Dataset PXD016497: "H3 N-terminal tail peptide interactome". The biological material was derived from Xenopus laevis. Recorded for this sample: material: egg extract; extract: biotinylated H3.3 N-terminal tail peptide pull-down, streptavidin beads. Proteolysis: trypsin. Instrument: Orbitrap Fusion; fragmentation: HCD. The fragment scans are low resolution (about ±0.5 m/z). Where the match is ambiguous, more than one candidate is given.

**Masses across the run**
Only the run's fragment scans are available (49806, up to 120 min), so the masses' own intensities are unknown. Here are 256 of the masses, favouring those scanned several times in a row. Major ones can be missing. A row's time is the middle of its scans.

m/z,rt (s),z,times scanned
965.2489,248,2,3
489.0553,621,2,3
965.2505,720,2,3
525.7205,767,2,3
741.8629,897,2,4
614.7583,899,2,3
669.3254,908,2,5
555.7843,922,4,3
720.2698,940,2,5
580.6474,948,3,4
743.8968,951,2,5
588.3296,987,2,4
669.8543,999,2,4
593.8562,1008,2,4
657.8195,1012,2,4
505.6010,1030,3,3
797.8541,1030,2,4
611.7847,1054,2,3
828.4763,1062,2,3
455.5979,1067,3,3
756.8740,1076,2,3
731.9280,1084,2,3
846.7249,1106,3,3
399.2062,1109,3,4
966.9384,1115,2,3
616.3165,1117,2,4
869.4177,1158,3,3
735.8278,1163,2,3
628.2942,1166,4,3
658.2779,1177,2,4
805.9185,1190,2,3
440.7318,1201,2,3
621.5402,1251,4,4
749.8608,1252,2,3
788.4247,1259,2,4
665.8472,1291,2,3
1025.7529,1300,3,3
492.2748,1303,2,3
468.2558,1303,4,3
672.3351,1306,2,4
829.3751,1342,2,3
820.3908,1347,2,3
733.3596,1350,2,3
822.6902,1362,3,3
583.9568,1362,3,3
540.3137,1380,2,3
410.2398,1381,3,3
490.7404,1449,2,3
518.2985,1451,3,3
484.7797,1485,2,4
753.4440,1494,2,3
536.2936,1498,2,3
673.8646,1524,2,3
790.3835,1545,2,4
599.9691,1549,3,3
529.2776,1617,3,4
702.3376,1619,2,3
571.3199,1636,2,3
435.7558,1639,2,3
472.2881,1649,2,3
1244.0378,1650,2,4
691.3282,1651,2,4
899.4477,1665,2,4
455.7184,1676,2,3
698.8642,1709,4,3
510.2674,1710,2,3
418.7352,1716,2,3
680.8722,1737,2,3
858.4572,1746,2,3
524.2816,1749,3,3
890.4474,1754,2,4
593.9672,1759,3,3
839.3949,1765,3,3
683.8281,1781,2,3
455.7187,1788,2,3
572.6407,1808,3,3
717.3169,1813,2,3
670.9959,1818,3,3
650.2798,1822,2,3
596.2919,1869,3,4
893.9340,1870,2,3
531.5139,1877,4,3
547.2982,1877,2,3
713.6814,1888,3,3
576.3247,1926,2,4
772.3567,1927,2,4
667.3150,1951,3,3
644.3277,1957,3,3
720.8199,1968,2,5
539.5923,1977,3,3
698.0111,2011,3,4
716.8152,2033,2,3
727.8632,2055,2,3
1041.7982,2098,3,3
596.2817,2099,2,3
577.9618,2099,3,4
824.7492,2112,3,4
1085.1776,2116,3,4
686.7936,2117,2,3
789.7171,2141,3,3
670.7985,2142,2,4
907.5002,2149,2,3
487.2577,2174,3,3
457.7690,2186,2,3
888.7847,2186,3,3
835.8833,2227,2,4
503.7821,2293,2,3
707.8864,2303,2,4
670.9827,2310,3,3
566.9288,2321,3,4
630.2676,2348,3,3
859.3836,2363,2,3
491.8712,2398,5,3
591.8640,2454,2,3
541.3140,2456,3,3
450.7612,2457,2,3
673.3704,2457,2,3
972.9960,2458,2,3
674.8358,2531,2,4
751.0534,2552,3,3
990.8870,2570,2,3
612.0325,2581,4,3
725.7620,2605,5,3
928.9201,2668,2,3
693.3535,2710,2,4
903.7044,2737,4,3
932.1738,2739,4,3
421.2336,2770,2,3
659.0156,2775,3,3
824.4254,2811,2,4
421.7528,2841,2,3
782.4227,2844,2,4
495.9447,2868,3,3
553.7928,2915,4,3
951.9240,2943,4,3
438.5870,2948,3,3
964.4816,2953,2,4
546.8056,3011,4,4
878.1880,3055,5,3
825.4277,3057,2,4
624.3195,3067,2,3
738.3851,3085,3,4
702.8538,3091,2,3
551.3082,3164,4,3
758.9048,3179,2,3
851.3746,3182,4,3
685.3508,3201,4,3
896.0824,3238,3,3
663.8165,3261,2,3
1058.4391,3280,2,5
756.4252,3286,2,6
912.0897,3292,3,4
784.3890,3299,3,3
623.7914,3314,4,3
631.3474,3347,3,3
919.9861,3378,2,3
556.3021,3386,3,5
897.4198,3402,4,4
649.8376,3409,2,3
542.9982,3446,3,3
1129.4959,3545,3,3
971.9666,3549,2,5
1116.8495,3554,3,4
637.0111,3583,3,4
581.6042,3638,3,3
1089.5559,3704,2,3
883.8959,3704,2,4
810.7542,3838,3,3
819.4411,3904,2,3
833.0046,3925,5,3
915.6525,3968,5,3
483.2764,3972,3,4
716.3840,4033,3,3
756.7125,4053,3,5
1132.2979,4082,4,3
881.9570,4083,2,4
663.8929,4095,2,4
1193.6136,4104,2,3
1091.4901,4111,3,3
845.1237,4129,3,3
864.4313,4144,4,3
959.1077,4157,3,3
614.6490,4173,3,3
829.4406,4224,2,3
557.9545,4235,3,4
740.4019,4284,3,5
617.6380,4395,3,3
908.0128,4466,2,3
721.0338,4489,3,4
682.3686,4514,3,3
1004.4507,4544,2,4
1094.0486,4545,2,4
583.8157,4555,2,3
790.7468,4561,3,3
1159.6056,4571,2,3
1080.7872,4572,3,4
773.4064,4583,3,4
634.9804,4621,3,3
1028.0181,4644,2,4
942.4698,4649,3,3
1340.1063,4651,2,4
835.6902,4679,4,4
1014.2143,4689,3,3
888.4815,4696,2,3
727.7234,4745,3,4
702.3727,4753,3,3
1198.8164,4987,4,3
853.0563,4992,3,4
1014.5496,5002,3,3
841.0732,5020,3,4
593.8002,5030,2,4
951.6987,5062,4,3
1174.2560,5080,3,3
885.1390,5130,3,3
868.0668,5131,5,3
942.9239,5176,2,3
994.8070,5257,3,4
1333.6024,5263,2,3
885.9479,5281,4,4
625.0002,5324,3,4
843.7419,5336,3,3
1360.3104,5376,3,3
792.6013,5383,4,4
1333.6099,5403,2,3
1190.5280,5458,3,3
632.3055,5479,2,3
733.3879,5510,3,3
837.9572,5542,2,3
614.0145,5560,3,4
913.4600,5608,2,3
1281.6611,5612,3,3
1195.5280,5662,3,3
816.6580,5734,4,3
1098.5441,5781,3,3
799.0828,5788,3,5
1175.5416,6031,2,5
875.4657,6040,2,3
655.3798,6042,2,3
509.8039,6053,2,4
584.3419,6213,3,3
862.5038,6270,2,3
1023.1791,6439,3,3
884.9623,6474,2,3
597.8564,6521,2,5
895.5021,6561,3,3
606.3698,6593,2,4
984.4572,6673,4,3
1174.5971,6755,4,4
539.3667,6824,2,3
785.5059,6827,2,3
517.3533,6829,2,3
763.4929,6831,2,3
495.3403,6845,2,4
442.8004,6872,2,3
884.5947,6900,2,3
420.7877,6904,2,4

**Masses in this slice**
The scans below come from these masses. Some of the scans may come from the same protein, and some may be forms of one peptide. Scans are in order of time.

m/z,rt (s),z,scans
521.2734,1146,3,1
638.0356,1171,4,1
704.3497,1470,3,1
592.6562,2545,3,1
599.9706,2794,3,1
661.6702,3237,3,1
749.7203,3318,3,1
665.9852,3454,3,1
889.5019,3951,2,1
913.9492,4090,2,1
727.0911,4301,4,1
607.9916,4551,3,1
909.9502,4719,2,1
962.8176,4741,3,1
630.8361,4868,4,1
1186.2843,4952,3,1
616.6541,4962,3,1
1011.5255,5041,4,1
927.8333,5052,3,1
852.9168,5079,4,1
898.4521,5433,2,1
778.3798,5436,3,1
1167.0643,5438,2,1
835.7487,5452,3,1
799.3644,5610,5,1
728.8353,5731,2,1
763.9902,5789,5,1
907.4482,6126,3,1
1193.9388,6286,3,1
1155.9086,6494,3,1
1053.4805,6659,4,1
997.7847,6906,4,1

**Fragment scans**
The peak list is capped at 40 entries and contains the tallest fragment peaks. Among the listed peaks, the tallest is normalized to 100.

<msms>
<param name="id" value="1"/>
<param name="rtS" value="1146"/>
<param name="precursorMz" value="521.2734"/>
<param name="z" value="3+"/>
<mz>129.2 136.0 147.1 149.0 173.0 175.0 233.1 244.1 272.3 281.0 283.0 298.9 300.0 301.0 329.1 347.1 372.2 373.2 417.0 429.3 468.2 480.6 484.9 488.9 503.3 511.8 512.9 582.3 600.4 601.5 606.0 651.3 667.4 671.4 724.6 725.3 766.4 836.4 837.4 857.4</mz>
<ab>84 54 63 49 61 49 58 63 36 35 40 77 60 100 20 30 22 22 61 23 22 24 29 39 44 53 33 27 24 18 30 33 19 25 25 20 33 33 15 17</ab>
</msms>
Rank 1: IFVCNQEENIKPK, probability 99%
Source protein: Eukaryotic translation initiation factor 3 subunit K (eif3k, Q6GNI4)
Matched peaks: y1 = 147.1; a2 = 233.1; y2 = 244.1; y3 = 372.2; y7 2+ = 429.3; y4-NH3 = 468.2; y5-NH3 = 582.3; y11 2+ = 651.3; y7 = 857.4

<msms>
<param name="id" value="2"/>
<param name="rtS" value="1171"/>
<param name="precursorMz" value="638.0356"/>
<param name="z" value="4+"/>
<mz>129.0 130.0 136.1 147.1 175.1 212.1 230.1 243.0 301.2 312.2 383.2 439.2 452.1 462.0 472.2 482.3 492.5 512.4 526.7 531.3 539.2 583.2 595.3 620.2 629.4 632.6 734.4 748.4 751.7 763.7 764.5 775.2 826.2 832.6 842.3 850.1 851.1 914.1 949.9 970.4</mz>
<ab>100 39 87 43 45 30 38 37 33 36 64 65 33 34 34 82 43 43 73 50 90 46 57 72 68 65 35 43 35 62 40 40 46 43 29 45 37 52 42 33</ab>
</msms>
Rank 1: GMTQAYAGAGDGSAGFHSGHFVHMR, probability 90%
Source protein: a variant or close relative of Heterogeneous nuclear ribonucleoprotein H3 isoform X1 (hnrnph3.S, A0A1L8FER8)
Matched peaks: imm(Y) = 136.1; y1 = 175.1; b14 2+ = 620.2; y14 2+ = 763.7; y16 2+ = 850.1; y18 2+ = 914.1; y19 2+ = 949.9; y8 = 970.4

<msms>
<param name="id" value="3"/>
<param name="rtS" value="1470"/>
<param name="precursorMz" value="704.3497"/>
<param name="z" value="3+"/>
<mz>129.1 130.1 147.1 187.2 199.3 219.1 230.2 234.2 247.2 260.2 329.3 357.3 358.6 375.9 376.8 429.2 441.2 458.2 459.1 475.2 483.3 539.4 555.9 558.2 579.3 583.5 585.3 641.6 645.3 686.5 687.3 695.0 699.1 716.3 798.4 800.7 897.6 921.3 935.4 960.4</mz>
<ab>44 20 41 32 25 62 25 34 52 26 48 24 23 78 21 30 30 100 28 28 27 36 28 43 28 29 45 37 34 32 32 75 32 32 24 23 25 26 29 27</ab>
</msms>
Rank 1: ERVEAVNNAEGIIHDTESK, probability 70% / other, probability 30%
Source protein: a variant or close relative of Stress-70 protein, mitochondrial (hspa9.L, Q7ZX77), if the peptide is right
Matched peaks: y1-H2O = 129.1; y1 = 147.1; y2 = 234.2; a3 = 357.3; b9-H2O 2+ = 483.3; y10-H2O 2+ = 555.9; y5 = 579.3; b5 or b11 2+ = 585.3; b12 2+ = 641.6; y6 = 716.3; b7 = 798.4

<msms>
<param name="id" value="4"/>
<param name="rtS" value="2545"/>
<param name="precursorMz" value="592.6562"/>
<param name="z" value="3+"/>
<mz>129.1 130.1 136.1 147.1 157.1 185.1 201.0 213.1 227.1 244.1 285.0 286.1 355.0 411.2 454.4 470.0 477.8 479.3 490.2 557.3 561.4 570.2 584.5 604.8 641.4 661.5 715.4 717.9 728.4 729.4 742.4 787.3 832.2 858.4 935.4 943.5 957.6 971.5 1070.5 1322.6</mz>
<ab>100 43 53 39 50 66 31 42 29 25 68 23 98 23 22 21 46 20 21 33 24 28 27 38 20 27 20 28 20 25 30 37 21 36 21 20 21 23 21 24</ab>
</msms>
Rank 1: LGNGLLSGEYSKPALEK, probability 99%
Source protein: Ubiquitin carboxyl-terminal hydrolase (usp5.S, A0A8J0T4P2)
Matched peaks: y1-H2O = 129.1; imm(Y) = 136.1; y1 = 147.1; b3 = 285.0; y13 3+ = 479.3; y5 = 557.3; y10 2+ = 561.4; y11 2+ = 604.8; y12 2+ = 661.5; y13 2+ = 717.9; b15-NH3 2+ or b15-H2O 2+ = 742.4; y16 2+ = 832.2; y8 = 935.4

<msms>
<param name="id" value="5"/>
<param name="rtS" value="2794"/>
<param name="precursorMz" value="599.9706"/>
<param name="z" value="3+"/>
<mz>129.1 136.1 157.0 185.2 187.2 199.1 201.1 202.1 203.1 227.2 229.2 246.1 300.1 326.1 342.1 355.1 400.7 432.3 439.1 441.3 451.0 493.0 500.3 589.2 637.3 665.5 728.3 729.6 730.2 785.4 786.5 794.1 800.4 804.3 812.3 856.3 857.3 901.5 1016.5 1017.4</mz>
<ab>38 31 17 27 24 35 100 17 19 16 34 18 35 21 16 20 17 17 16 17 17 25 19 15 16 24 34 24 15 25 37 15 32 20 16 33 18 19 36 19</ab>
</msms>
Rank 1: DLDPNNIVLEQDERK, probability 90%
Source protein: Zinc finger CCHC domain-containing protein 17 (zcchc17.L, A0A1L8HE75)
Matched peaks: y1-H2O = 129.1; a2 = 201.1; b2 = 229.2; b3-H2O = 326.1; y3 = 432.3; b8 2+ or b4 = 441.3; y12 2+ = 728.3; y13 2+ = 785.4; y6 = 804.3; y8 = 1016.5; y8 isotope = 1017.4

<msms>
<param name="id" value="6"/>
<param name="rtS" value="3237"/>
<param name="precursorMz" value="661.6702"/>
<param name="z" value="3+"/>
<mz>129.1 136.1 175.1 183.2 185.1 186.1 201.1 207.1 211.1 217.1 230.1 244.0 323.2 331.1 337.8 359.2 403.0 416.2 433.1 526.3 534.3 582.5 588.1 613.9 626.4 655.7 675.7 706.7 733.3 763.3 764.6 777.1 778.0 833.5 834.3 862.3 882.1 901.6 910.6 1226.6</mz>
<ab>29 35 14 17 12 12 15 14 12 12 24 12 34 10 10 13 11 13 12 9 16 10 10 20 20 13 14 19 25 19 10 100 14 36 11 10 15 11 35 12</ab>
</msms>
Rank 1: YGPLSDVSIVYDQQSRR, probability 99%
Source protein: RRM domain-containing protein (XELAEV_18047427mg, A0A974BUS9)
Matched peaks: imm(Y) = 136.1; y1 = 175.1; y2 = 331.1; y5 2+ = 337.8; y8 2+ = 526.3; y10 2+ = 626.4; y11 2+ = 675.7; y12 2+ = 733.3; y13 2+ = 777.1; y14 2+ = 833.5; y15 2+ = 882.1; y16-H2O 2+ = 901.6; y16 2+ = 910.6

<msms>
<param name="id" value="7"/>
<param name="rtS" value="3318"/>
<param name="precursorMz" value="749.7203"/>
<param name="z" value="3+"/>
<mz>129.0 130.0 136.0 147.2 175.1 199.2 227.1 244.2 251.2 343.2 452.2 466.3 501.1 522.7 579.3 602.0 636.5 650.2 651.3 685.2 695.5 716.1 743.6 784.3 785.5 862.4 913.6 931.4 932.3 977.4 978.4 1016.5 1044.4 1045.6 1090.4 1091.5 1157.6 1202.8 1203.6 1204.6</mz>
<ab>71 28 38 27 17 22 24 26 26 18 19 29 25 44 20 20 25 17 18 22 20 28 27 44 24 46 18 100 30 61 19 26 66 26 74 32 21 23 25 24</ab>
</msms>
Rank 1: EGRPSGEAFIILDTEEDLKK, probability 90%
Source protein: a variant or close relative of Heterogeneous nuclear ribonucleoprotein H3 isoform X1 (hnrnph3.S, A0A1L8FER8)
Matched peaks: y1-H2O = 129.0; y1 = 147.2; b3 = 343.2; b9 2+ = 466.3; b10 2+ = 522.7; b11 2+ = 579.3; a7 = 685.2; b8 = 784.3; y7 = 862.4; b9 = 931.4; b9 isotope = 932.3; y8 = 977.4; y8 isotope = 978.4; b10 = 1044.4; b10 isotope = 1045.6; y9 = 1090.4; y9 isotope = 1091.5; b11 = 1157.6; y10 = 1203.6; y10 isotope = 1204.6

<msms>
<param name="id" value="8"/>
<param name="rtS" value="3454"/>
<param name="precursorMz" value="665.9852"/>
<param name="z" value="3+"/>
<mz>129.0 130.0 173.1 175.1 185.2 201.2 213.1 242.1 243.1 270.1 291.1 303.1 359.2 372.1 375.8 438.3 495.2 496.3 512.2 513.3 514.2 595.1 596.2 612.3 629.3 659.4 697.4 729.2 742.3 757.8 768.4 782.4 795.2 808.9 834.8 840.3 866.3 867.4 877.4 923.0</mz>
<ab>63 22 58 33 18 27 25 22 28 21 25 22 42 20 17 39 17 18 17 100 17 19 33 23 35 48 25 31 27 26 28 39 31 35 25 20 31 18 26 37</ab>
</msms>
Rank 1: no peptide assigned

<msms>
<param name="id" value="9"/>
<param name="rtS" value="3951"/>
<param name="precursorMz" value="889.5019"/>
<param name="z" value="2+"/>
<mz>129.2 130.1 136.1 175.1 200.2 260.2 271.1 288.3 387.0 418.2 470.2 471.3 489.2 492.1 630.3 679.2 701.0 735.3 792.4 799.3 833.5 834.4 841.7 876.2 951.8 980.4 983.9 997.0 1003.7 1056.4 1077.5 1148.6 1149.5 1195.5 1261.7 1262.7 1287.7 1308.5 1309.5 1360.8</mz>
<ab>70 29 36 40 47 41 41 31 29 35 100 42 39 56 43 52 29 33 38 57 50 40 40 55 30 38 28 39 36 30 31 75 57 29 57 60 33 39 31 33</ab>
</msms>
Rank 1: AAGAFVLANEHNIPLLK, probability 99%
Source protein: Importin-5 (kap beta 3, Q7ZTI8)
Matched peaks: b3 = 200.2; y2 = 260.2; b4 = 271.1; b5 = 418.2; y4 = 470.2; y4 isotope = 471.3; a6 = 489.2; b7 = 630.3; y9 = 1077.5; y10 = 1148.6; y10 isotope = 1149.5; b12 = 1195.5; y11 = 1261.7; b13 = 1308.5; b13 isotope = 1309.5; y12 = 1360.8

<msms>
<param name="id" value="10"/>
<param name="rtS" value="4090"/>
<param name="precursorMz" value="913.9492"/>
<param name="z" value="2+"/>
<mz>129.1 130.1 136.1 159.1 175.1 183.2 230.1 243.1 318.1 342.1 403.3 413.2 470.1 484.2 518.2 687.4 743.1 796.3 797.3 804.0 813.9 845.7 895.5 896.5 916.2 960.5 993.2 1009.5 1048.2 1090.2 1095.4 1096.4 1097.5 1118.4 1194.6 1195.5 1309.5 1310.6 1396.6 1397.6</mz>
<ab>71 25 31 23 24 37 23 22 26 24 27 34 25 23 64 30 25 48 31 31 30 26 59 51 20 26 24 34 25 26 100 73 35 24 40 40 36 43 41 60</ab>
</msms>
Rank 1: YGPLSDVSIVYDQQSR, probability 99%
Source protein: RRM domain-containing protein (XELAEV_18047427mg, A0A974BUS9)
Matched peaks: y1 = 175.1; b3 = 318.1; a4 = 403.3; b4-H2O = 413.2; y4 or b5 = 518.2; y6 = 796.3; y6 isotope = 797.3; y14 2+ = 804.0; y7 = 895.5; y9 = 1095.4; y9 isotope = 1096.4; y10 = 1194.6; y11 = 1309.5; y12 = 1396.6

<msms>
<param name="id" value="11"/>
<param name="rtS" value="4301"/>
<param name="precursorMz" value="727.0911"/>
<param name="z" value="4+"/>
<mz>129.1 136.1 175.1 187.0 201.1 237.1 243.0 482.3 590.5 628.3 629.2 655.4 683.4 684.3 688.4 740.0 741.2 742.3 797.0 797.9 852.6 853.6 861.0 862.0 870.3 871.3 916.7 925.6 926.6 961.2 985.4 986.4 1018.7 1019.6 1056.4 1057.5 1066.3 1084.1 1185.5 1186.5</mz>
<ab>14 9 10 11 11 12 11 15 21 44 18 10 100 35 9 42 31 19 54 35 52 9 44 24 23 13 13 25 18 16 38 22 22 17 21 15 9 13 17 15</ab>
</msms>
Rank 1: RLDNELEDAEQNLGESEIRDAMMAR, probability 99%
Source protein: 26S proteasome non-ATPase regulatory subunit 6 (psmd6.L, Q7ZYE1)
Matched peaks: a1 = 129.1; y1 = 175.1; y8 2+ = 482.3; y10 2+ = 590.5; b5 = 628.3; b5 isotope = 629.2; y12 2+ = 683.4; y13 2+ = 740.0; y14 2+ = 797.0; y15 2+ = 861.0; b7 = 870.3; b7 isotope = 871.3; y16 2+ = 925.6; y17 2+ = 961.2; b8 = 985.4; b8 isotope = 986.4; y18 2+ = 1018.7; b9 = 1056.4; b9 isotope = 1057.5; b10 = 1185.5; b10 isotope = 1186.5

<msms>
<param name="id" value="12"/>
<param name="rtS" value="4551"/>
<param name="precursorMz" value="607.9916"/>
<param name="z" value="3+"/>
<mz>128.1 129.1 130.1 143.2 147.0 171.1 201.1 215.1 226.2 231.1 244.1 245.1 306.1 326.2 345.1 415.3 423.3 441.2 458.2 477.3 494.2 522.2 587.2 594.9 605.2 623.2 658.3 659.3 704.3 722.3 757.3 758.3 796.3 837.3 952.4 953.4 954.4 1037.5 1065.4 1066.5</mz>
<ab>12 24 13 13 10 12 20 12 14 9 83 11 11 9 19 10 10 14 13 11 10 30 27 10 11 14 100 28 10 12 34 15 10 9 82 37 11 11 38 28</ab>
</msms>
Rank 1: GVEHVTVDDLVAEITPK, probability 99%
Source protein: Transcription and mRNA export factor ENY2 (eny2, Q3KPT5)
Matched peaks: y1 = 147.0; y2-H2O = 226.2; y2 = 244.1; y3 = 345.1; b4 = 423.3; y4-NH3 = 441.2; y4 = 458.2; a5 = 494.2; b5 = 522.2; y5 = 587.2; b6-H2O = 605.2; b6 = 623.2; y6 = 658.3; y6 isotope = 659.3; b7-H2O = 704.3; b7 = 722.3; y7 = 757.3; y7 isotope = 758.3; b8 = 837.3; b9 = 952.4; b9 isotope = 953.4; b10 = 1065.4; b10 isotope = 1066.5

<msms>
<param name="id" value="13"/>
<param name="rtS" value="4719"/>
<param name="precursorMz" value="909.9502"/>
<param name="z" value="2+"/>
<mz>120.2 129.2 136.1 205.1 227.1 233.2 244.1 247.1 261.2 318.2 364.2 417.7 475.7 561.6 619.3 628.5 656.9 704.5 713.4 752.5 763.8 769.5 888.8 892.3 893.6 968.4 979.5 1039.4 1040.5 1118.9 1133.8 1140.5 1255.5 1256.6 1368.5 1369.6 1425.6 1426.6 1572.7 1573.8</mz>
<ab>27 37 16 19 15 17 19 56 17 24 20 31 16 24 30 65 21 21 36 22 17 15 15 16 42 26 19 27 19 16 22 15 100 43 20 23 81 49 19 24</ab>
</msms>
Rank 1: ILHPQYSEATDLGFLD, probability 99%
Source protein: a variant or close relative of Ubiquitin-like protein 4A (ubl4a, Q0D261)
Matched peaks: imm(F) = 120.2; imm(Y) = 136.1; b2 = 227.1; y2 = 247.1; b3 = 364.2; b11 2+ = 628.5; b13 2+ = 713.4; b6 = 752.5; b8 = 968.4; b9 = 1039.4; b9 isotope = 1040.5; b10 = 1140.5; b11 = 1255.5; b11 isotope = 1256.6; b12 = 1368.5; b13 = 1425.6; b13 isotope = 1426.6; b14 = 1572.7

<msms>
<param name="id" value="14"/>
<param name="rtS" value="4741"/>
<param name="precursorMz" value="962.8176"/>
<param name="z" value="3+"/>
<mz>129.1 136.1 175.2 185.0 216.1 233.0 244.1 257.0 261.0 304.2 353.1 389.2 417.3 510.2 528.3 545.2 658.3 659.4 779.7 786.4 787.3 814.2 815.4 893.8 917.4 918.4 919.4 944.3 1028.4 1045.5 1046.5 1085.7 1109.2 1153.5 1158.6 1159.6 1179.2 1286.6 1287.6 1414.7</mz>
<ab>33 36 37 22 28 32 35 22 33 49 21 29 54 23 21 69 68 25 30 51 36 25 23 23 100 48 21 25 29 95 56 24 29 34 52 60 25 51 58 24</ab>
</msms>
Rank 1: STGGQLNSSGPSASQLQQLQMQLQLER, probability 90%
Source protein: E3 ubiquitin-protein ligase KCMF1 (kcmf1, Q6GPB6)
Matched peaks: y1 = 175.2; b5 2+ = 216.1; y2 = 304.2; y3 = 417.3; y4-NH3 = 528.3; y4 = 545.2; y5 or b7 = 658.3; y6 = 786.4; b9-H2O = 814.2; y7 = 917.4; y7 isotope = 918.4; y8-NH3 or y18 2+ = 1028.4; y8 = 1045.5; y8 isotope = 1046.5; y9 = 1158.6; y10 = 1286.6; y11 = 1414.7

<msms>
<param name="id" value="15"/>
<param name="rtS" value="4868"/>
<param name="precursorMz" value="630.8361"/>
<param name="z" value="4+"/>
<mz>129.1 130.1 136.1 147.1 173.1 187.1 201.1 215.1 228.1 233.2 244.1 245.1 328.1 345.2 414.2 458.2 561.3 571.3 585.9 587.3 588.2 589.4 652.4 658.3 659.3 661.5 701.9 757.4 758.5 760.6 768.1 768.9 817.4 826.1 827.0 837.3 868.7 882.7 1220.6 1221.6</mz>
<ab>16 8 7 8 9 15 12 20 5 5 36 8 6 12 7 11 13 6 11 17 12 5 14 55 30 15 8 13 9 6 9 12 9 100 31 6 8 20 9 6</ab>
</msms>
Relative to scan 12, the neutral mass is about 698.36 Da heavier. The peaks in common include that scan's y1, y2, y3, y4, y5, y6 and y7. Shifted by that mass: that scan's b5 to 1220.6 (b11 here).
Rank 1: DVINEKGVEHVTVDDLVAEITPK, probability 99%
Source protein: Transcription and mRNA export factor ENY2 (eny2, Q3KPT5)
Matched peaks: y1-H2O = 129.1; y1 = 147.1; y3 2+ = 173.1; a2 = 187.1; b2 = 215.1; y2 = 244.1; y3 = 345.2; a4 = 414.2; y4 = 458.2; b10 2+ = 561.3; b5 = 571.3; y5 = 587.3; b12-H2O 2+ = 652.4; y6 = 658.3; y6 isotope = 659.3; b12 2+ = 661.5; b13-H2O 2+ = 701.9; y7 = 757.4; y14 2+ or b14 2+ = 768.9; b15 2+ = 826.1; b8-H2O = 837.3; b16 2+ = 882.7; b11 = 1220.6; b11 isotope = 1221.6

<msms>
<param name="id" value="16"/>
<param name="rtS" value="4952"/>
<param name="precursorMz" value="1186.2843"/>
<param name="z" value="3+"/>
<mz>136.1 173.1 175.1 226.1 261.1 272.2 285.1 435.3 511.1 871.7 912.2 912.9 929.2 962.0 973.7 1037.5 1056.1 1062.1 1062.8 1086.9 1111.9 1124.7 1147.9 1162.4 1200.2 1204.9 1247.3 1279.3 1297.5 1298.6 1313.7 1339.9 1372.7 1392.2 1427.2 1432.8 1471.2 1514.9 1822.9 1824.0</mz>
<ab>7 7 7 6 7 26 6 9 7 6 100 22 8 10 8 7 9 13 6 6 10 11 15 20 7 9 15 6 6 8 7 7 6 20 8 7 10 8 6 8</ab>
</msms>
Rank 1: TVGSALSSAGMTSIAVN[Deamidated]SVPPVSSSAPKPTSWAAIAR, probability 35% / other, probability 65%
Source protein: YTH domain-containing family protein (ythdf3.L, A0A8J1L057), if the peptide is right
Matched peaks: y1 = 175.1; b6-H2O = 511.1; y18 2+ = 912.2; y21 2+ = 1062.8; y22 2+ = 1111.9; y23 2+ = 1147.9; y26 2+ = 1298.6; y28 2+ or b30 2+ = 1392.2; y30 2+ = 1471.2; y31 2+ = 1514.9; y18 = 1822.9; y18 isotope = 1824.0

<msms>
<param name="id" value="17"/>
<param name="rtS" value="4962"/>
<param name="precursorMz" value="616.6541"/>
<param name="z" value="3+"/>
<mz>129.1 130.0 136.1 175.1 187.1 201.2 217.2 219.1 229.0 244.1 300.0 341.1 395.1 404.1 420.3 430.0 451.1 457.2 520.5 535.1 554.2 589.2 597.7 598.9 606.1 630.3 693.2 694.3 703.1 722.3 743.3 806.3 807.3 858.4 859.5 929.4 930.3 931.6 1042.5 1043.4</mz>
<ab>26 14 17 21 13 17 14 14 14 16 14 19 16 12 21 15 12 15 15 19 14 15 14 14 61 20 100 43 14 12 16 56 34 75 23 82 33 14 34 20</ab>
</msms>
Rank 1: DRVTSAIDAILSADSASR, probability 50% / REVSSAIDAILSADSASR, probability 50%
The evidence is split between these peptides.
Source protein: Ubiquitin carboxyl-terminal hydrolase (usp5.S, A0A8J0T4P2), if the peptide is right
Matched peaks (best match): y1 = 175.1; a2 or y2-H2O = 244.1; y4 = 420.3; b8 2+ = 430.0; y5 = 535.1; y6-NH3 = 589.2; y6 = 606.1; b6 = 630.3; y7 = 693.2; y7 isotope = 694.3; b7 = 743.3; y8 = 806.3; y8 isotope = 807.3; b8 = 858.4; b8 isotope = 859.5; b9 = 929.4; b9 isotope = 930.3; b10 = 1042.5; b10 isotope = 1043.4

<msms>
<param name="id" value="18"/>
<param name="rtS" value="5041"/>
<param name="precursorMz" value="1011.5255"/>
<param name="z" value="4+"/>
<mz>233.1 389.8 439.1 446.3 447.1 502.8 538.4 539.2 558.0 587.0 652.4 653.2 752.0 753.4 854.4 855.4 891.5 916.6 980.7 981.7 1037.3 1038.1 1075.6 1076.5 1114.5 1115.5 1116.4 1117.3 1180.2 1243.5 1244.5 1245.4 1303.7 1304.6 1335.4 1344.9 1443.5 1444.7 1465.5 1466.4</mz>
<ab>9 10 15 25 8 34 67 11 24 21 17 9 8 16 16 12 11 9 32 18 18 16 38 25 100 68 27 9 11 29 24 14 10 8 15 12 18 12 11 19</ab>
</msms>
Rank 1: HGIRNSLLLAPMPTASTAQILGNNESIEPYTSNIYTR, probability 90%
Source protein: Ribonucleoside-diphosphate reductase (rrm1.S, A0A8J1MGU0)
Matched peaks: b7 2+ = 389.8; y3 = 439.1; b4-H2O or b8 2+ = 446.3; b9 2+ = 502.8; b10 2+ = 538.4; y9 2+ = 558.0; b11 2+ = 587.0; b12 2+ = 652.4; y6 = 753.4; y7 = 854.4; b8 = 891.5; b18 2+ = 916.6; b19 2+ = 980.7; b20 2+ = 1037.3; b10 = 1075.6; b10 isotope = 1076.5; y9 = 1114.5; y9 isotope = 1115.5; y10 = 1243.5; y10 isotope = 1244.5; b12 = 1303.7; b12 isotope = 1304.6; b26-H2O 2+ = 1335.4; b28 2+ = 1465.5

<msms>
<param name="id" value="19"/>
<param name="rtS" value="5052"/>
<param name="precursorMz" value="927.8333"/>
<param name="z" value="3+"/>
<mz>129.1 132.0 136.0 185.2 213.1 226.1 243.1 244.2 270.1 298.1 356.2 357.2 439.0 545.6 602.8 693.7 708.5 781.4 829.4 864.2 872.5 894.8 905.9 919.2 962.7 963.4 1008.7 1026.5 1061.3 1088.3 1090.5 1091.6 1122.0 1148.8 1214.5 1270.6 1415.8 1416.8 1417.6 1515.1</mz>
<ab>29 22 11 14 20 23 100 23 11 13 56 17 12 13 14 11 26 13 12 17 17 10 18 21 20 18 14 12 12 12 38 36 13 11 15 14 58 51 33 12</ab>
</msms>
Rank 1: NQIIANNGSIQNVPDIPAELKELYK, probability 90%
Source protein: a variant or close relative of Ribonucleoside-diphosphate reductase (rrm1.S, A0A8J1MGU0)
Matched peaks: y1-H2O = 129.1; imm(Y) = 136.0; b2-NH3 = 226.1; b2 = 243.1; b3 = 356.2; b3 isotope = 357.2; y12 2+ = 708.5; b17 2+ = 894.8; y9 = 1090.5; y20 2+ = 1122.0; y23 2+ = 1270.6; y12 = 1415.8; y12 isotope = 1416.8

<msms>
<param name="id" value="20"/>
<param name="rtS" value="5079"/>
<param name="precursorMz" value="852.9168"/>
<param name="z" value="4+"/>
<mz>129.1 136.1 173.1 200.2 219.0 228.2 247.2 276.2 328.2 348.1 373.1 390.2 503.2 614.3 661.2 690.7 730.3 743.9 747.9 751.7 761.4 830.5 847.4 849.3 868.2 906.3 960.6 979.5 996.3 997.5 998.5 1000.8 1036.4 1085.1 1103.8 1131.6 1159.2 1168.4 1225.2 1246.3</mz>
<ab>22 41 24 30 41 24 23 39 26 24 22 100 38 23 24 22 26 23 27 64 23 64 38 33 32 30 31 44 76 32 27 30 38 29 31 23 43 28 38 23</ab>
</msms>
Rank 1: AQQVWYAIIESQTETGTPYMLYKDACNRK via the M+1 peak, probability 85% / other, probability 15%
Source protein: Ribonucleoside-diphosphate reductase (rrm1.S, A0A8J1MGU0)
Matched peaks: y1-H2O = 129.1; imm(Y) = 136.1; b2 = 200.2; b3 = 328.2; y12 2+ = 751.7; y14 2+ = 830.5; b7 = 847.4; b8 = 960.6; y17 2+ = 996.3; y19 2+ = 1103.8; y20 2+ = 1168.4

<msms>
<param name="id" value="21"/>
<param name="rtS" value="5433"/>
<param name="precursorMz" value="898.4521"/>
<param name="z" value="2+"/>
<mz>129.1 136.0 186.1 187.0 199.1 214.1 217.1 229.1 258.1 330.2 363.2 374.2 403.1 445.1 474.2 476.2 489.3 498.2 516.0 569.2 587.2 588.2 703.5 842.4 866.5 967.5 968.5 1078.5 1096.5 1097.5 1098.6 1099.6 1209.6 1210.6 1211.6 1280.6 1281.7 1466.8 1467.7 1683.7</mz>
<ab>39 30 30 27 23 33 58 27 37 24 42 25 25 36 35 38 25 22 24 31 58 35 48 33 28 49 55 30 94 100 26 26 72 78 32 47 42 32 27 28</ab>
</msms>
Rank 1: TDIDAAIETYNLLSEK, probability 99%
Source protein: Ribonucleoside-diphosphate reductase (rrm1.S, A0A8J1MGU0)
Matched peaks: y1-H2O = 129.1; imm(Y) = 136.0; b2-H2O = 199.1; b2 = 217.1; y2-H2O = 258.1; b3 = 330.2; y3 = 363.2; b4 = 445.1; y4 = 476.2; b5-H2O = 498.2; b5 = 516.0; b6-H2O = 569.2; b6 = 587.2; y6 = 703.5; y7 = 866.5; y8 = 967.5; y9 = 1096.5; y10 = 1209.6; y11 = 1280.6; y11 isotope = 1281.7; y13 = 1466.8; y13 isotope = 1467.7

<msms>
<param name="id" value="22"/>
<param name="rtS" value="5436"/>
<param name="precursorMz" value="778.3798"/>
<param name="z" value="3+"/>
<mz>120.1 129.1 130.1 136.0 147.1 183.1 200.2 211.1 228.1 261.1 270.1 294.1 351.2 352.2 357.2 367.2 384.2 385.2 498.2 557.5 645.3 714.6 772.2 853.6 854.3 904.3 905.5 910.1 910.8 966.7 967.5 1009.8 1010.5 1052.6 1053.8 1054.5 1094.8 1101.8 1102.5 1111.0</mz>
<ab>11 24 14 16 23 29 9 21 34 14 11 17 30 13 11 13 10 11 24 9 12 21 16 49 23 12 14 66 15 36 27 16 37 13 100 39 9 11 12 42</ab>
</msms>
Rank 1: LNSSIIYDRDFSYNFFGFK, probability 99%
Source protein: Ribonucleoside-diphosphate reductase (rrm1.S, A0A8J1MGU0)
Matched peaks: imm(F) = 120.1; y1-H2O = 129.1; imm(Y) = 136.0; y1 = 147.1; b2-NH3 = 211.1; b2 = 228.1; y2 = 294.1; y3 = 351.2; b4-H2O = 384.2; b4-NH3 = 385.2; y4 or b5-NH3 = 498.2; y5 = 645.3; y11 2+ = 714.6; y13 2+ = 853.6; y7-NH3 = 905.5; y14 2+ = 910.1; y15 2+ = 966.7; y16 2+ = 1009.8; y17 2+ = 1053.8; y18 2+ = 1111.0

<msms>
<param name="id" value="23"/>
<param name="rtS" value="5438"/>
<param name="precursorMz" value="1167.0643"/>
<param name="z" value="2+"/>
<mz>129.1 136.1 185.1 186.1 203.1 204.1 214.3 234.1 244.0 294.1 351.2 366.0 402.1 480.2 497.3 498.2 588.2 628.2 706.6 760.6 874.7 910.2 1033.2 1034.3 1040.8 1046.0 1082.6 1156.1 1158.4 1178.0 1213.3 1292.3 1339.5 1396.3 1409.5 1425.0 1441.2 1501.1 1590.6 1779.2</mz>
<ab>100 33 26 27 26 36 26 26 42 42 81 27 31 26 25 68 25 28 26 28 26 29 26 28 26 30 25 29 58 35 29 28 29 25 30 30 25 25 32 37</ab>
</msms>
The same neutral mass as scan 22, at another charge and at about the same time. Shared peaks include scan 22's y2, y3 and y14 2+.
Rank 1: LNSSIIYDRDFSYNFFGFK, probability 90%
Source protein: Ribonucleoside-diphosphate reductase (rrm1.S, A0A8J1MGU0)
Matched peaks: y1-H2O = 129.1; imm(Y) = 136.1; y2 = 294.1; y3 = 351.2; b4 = 402.1; y4-H2O = 480.2; b5-H2O = 497.3; y4 = 498.2; b12 2+ = 706.6; y14 2+ = 910.2; precursor-H2O 2+ = 1158.4

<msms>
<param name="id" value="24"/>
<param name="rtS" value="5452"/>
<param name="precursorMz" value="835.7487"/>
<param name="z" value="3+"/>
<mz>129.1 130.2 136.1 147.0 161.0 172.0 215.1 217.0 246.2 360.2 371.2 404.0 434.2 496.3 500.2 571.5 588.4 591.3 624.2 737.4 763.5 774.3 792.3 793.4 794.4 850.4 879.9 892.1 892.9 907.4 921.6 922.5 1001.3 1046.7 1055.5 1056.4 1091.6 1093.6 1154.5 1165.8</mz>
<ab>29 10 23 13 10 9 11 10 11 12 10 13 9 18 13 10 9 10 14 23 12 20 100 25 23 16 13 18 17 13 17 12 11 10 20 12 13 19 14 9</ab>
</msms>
Rank 1: STNGDTFLGGEDFDQALLQHIVK, probability 90%
Source protein: Stress-70 protein, mitochondrial (hspa9.L, Q7ZX77)
Matched peaks: y1-H2O = 129.1; y1 = 147.0; a2 = 161.0; y2 = 246.2; b4 = 360.2; y4 = 496.3; y5 = 624.2; y6 = 737.4; b15 2+ = 792.3; y7 = 850.4; y16 2+ = 892.1; y8 = 921.6; y8 isotope = 922.5

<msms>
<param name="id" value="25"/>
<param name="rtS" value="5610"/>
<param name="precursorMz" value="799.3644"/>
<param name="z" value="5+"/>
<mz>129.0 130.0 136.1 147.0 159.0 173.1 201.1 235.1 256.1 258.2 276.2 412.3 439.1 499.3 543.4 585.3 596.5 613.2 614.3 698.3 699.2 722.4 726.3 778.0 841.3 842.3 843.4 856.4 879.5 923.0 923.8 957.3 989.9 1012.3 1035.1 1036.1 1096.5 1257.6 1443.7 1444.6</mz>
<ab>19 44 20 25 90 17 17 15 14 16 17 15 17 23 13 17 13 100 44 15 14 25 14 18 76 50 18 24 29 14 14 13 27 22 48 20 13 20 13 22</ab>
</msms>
Rank 1: RVENNLDWSLM[Oxidation]CPHE[Dehydrated]CPGLEEVWGDKFEELYEK, probability 30% / RVENNLDWSLM[Oxidation]CPHECPGLEE[Dehydrated]VWGDKFEELYEK, probability 25% / RVENNLDWSLM[Oxidation]CPHECPGLE[Dehydrated]EVWGDKFEELYEK, probability 25% / other, probability 20%
Localization is not certain.
Source protein: Ribonucleoside-diphosphate reductase (rrm1.S, A0A8J1MGU0), if the peptide is right
Matched peaks (best match): a1 or y1-H2O = 129.0; y1-NH3 = 130.0; imm(Y) = 136.1; y1 = 147.0; imm(W) = 159.0; b2 = 256.1; y2-H2O = 258.2; y2 = 276.2; y3 = 439.1; b4 = 499.3; y8 2+ = 543.4; a5 = 585.3; b5 = 613.2; b5 isotope = 614.3; a6 = 698.3; y11 2+ = 722.4; b6 = 726.3; b7 = 841.3; b7 isotope = 842.3; b14 2+ = 856.4; y23 3+ = 923.0; y7 or y15 2+ = 957.3; b17 2+ = 1012.3; b9-H2O = 1096.5; y10 = 1257.6; y11 = 1443.7

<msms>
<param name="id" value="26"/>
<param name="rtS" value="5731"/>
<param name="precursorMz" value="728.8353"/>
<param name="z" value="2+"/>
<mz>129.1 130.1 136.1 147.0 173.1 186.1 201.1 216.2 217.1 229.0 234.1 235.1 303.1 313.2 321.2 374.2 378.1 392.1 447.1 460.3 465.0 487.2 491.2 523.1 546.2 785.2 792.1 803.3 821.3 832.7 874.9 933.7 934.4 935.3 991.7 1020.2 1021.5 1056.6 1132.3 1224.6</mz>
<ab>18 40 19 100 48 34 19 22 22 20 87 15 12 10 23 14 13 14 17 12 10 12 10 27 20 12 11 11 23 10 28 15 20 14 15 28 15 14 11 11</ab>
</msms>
Rank 1: IDFDSVSGIMASSQ, probability 99%
Source protein: Eukaryotic translation initiation factor 3 subunit K (eif3k, Q6GNI4)
Matched peaks: y1-H2O = 129.1; y1-NH3 = 130.1; y1 = 147.0; a2 = 201.1; y2-NH3 = 217.1; b2 = 229.0; y2 = 234.1; y3-H2O = 303.1; y3 = 321.2; y4-H2O = 374.2; y4 = 392.1; b4 = 491.2; y5 = 523.1; b8-H2O = 803.3; b8 = 821.3; b9 = 934.4; b9 isotope = 935.3

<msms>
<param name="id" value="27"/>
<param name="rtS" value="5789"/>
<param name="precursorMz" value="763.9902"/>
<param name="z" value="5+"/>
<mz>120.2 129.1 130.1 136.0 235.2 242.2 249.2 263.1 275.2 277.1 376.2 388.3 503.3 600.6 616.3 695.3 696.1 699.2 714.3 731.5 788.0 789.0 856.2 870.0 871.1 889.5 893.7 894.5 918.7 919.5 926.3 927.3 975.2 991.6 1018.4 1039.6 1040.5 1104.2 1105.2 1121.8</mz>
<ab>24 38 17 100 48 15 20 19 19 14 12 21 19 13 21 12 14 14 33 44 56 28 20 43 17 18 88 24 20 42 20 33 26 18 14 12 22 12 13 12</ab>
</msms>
Rank 1: YVDQGGNKRPGAFAIYLEPWHYDVFEFLDLKK, probability 99%
Source protein: Ribonucleoside-diphosphate reductase (rrm1.S, A0A8J1MGU0)
Matched peaks: y1-H2O = 129.1; imm(Y) = 136.0; a2 = 235.2; b2 = 263.1; y2 = 275.2; y3 = 388.3; y4 = 503.3; y5 = 616.3; b13 2+ = 696.1; b14 2+ = 731.5; b15 2+ = 788.0; b23 3+ = 893.7; b17 2+ or b24 3+ = 926.3; b9 = 1018.4; y8 = 1039.6; y28 3+ = 1104.2; b28 3+ = 1105.2; y17 2+ = 1121.8

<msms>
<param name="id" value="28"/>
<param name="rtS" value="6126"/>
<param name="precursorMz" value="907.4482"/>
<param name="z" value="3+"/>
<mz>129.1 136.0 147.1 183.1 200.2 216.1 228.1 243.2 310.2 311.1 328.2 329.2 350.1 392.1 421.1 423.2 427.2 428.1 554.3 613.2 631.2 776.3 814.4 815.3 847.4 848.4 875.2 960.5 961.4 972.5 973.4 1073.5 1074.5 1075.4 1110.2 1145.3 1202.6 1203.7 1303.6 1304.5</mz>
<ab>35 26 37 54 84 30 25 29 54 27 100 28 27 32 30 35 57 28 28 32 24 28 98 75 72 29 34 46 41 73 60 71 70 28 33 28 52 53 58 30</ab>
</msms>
Rank 1: AQQVWYAIIESQTETGTPYMLYK, probability 99%
Source protein: Ribonucleoside-diphosphate reductase (rrm1.S, A0A8J1MGU0)
Matched peaks: y1-H2O = 129.1; imm(Y) = 136.0; y1 = 147.1; b2-NH3 = 183.1; b2 = 200.2; y2 = 310.2; b3 = 328.2; y3 = 423.2; b4 = 427.2; y4 = 554.3; b5 = 613.2; b6 = 776.3; y6 = 814.4; b7 = 847.4; b7 isotope = 848.4; b15 2+ = 875.2; b8 = 960.5; y8 = 972.5; y9 = 1073.5; y10 or b10 = 1202.6; y11 = 1303.6; y11 isotope = 1304.5

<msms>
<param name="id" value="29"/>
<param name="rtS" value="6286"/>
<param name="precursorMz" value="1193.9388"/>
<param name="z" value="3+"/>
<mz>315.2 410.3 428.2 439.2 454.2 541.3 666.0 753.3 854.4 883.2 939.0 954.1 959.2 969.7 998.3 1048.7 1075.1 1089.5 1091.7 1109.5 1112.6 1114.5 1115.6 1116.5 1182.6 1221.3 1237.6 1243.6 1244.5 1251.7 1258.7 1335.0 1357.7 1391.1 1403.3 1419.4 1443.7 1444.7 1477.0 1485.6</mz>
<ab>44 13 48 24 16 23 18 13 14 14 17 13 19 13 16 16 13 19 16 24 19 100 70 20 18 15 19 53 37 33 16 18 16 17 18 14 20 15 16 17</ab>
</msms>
Relative to scan 18, this peptide measures about 463.28 Da lighter. Shared peaks include that scan's y3, y6, y7, y9 and y10. Shifted by that mass: scan 18's b8 to 428.2 (b4 here).
Rank 1: NSLLLAPMPTASTAQILGNNESIEPYTSNIYTR, probability 90%
Source protein: Ribonucleoside-diphosphate reductase (rrm1.S, A0A8J1MGU0)
Matched peaks: b3 = 315.2; b4-H2O = 410.3; b4 = 428.2; y3 = 439.2; b5 = 541.3; y6 = 753.3; y7 = 854.4; b19-H2O 2+ or b19-NH3 2+ = 939.0; b11 = 1109.5; b22 2+ = 1112.6; y9 = 1114.5; y9 isotope = 1115.6; y10 = 1243.6; y10 isotope = 1244.5; y12 = 1443.7; y12 isotope = 1444.7

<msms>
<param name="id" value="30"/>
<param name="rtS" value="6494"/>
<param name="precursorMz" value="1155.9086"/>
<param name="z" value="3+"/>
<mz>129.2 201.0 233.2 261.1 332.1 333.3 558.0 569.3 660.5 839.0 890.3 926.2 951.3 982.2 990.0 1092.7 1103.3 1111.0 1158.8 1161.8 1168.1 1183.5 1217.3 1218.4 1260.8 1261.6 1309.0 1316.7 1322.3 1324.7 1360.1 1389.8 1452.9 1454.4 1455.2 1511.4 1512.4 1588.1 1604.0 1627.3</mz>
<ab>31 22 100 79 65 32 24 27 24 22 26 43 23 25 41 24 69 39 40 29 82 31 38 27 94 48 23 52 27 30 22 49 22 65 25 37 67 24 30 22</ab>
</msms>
Rank 1: FLALDEEQSVELLQTYLQYDYRGTQESVK, probability 90%
Source protein: Nucleoporin NUP188 (nup188.S, A0A1L8F1N1)
Matched peaks: y1-H2O = 129.2; a2 = 233.2; b2 = 261.1; b3 = 332.1; y16 3+ = 660.5; y15 2+ = 926.2; y16 2+ = 990.0; y18 2+ = 1103.3; y20 2+ = 1217.3; y21 2+ = 1260.8; y22 2+ = 1324.7; b22 2+ = 1360.1; y25 2+ = 1511.4

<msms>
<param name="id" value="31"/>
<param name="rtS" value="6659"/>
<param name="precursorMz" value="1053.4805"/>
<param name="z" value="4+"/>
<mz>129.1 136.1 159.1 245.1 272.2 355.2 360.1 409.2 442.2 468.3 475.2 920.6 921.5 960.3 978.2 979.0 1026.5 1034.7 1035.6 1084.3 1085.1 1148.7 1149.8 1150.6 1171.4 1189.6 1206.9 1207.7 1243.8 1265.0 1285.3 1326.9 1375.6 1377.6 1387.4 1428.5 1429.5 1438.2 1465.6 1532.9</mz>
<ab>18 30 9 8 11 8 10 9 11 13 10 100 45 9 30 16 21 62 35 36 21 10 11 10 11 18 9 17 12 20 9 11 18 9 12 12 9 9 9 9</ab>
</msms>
Rank 1: LGTITPDGGDVYSYDEDDMVLDPNLAEHLSHFGIDMMK, probability 90%
Source protein: Ubiquitin carboxyl-terminal hydrolase (usp5.S, A0A8J0T4P2)
Matched peaks: y1-H2O = 129.1; imm(Y) = 136.1; b3 = 272.2; y3 = 409.2; b5-H2O = 468.3; y16 2+ = 920.6; y17 2+ or y8 = 978.2; b11 = 1026.5; y18 2+ = 1034.7; y19 2+ = 1084.3; y20 2+ = 1149.8; b12-H2O = 1171.4; b12 = 1189.6; y21 2+ = 1206.9; y22 2+ = 1265.0; y24-H2O 2+ = 1377.6

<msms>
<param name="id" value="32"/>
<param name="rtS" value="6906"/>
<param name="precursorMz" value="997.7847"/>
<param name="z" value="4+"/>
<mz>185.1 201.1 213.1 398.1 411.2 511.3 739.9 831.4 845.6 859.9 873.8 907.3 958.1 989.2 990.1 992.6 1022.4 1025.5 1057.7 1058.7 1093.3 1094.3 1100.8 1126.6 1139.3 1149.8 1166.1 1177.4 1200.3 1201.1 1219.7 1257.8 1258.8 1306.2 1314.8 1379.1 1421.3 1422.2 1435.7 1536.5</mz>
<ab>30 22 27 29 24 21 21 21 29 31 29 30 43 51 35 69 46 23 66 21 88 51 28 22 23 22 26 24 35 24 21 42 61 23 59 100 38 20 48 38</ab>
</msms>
Rank 1: VIQGLYSGVTTIELDTLAAETAATLTTKHPDYAILAAR, probability 90%
Source protein: Ribonucleoside-diphosphate reductase (rrm1.S, A0A8J1MGU0)
Matched peaks: a2 = 185.1; b2 = 213.1; b4 = 398.1; b5 = 511.3; y17 2+ = 907.3; y9 = 989.2; y9 isotope = 990.1; y19 2+ = 1022.4; y20 2+ or y30 3+ = 1057.7; y21 2+ = 1093.3; y10 = 1126.6; y22 2+ = 1149.8; y23 2+ = 1200.3; y24 2+ = 1257.8; y26 2+ = 1379.1; y27 2+ = 1435.7; y29 2+ = 1536.5

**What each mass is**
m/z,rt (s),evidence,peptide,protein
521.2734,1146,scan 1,IFVCNQEENIKPK,eif3k
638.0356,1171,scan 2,GMTQAYAGAGDGSAGFHSGHFVHMR,a variant or close relative of hnrnph3.S
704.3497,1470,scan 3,ERVEAVNNAEGIIHDTESK (uncertain),"a variant or close relative of hspa9.L, if the peptide is right"
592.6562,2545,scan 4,LGNGLLSGEYSKPALEK,usp5.S
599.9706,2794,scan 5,DLDPNNIVLEQDERK,zcchc17.L
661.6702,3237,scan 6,YGPLSDVSIVYDQQSRR,RRM domain-containing protein (A0A974BUS9)
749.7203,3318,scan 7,EGRPSGEAFIILDTEEDLKK,a variant or close relative of hnrnph3.S
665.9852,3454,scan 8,unknown,-
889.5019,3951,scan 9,AAGAFVLANEHNIPLLK,kap beta 3
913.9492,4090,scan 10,YGPLSDVSIVYDQQSR,RRM domain-containing protein (A0A974BUS9)
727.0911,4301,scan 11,RLDNELEDAEQNLGESEIRDAMMAR,psmd6.L
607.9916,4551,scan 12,GVEHVTVDDLVAEITPK,eny2
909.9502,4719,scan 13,ILHPQYSEATDLGFLD,a variant or close relative of ubl4a
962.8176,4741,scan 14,STGGQLNSSGPSASQLQQLQMQLQLER,kcmf1
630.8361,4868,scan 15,DVINEKGVEHVTVDDLVAEITPK,eny2
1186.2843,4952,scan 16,TVGSALSSAGMTSIAVN[Deamidated]SVPPVSSSAPKPTSWAAIAR (only a guess),"ythdf3.L, if the peptide is right"
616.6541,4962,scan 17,DRVTSAIDAILSADSASR (uncertain),"usp5.S, if the peptide is right"
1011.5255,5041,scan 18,HGIRNSLLLAPMPTASTAQILGNNESIEPYTSNIYTR,rrm1.S
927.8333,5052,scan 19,NQIIANNGSIQNVPDIPAELKELYK,a variant or close relative of rrm1.S
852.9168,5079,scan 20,AQQVWYAIIESQTETGTPYMLYKDACNRK via the M+1 peak,rrm1.S
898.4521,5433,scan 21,TDIDAAIETYNLLSEK,rrm1.S
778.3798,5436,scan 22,LNSSIIYDRDFSYNFFGFK,rrm1.S
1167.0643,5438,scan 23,LNSSIIYDRDFSYNFFGFK,rrm1.S
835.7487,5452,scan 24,STNGDTFLGGEDFDQALLQHIVK,hspa9.L
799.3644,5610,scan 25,RVENNLDWSLM[Oxidation]CPHE[Dehydrated]CPGLEEVWGDKFEELYEK (only a guess),"rrm1.S, if the peptide is right"
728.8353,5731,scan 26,IDFDSVSGIMASSQ,eif3k
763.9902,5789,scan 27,YVDQGGNKRPGAFAIYLEPWHYDVFEFLDLKK,rrm1.S
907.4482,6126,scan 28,AQQVWYAIIESQTETGTPYMLYK,rrm1.S
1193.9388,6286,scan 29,NSLLLAPMPTASTAQILGNNESIEPYTSNIYTR,rrm1.S
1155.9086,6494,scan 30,FLALDEEQSVELLQTYLQYDYRGTQESVK,nup188.S
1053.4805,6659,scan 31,LGTITPDGGDVYSYDEDDMVLDPNLAEHLSHFGIDMMK,usp5.S
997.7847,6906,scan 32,VIQGLYSGVTTIELDTLAAETAATLTTKHPDYAILAAR,rrm1.S

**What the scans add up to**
- Scans 1 and 26: 2 peptides of Eukaryotic translation initiation factor 3 subunit K (eif3k, Q6GNI4). These scans cover residues 187-199 and 205-218 of its 218 residues.
- Scans 2 and 7: 2 peptides of Heterogeneous nuclear ribonucleoprotein H3 isoform X1 (hnrnph3.S, A0A1L8FER8) or of its close relatives.
- Scans 4 and 31: 2 peptides of Ubiquitin carboxyl-terminal hydrolase (usp5.S, A0A8J0T4P2). These scans cover residues 247-284 and 379-395 of its 855 residues. Scan 17 may belong here too.
- Scans 6 and 10: 2 peptides of RRM domain-containing protein (XELAEV_18047427mg, A0A974BUS9). These scans cover residues 154-170 of its 307 residues.
- Scans 12 and 15: 2 peptides of Transcription and mRNA export factor ENY2 (eny2, Q3KPT5). These scans cover residues 47-69 of its 96 residues.
- Scans 18, 19, 20, 21, 22, 23, 27, 28, 29 and 32: 9 peptides of Ribonucleoside-diphosphate reductase (rrm1.S, A0A8J1MGU0) or of its close relatives. Scan 25 may belong here too.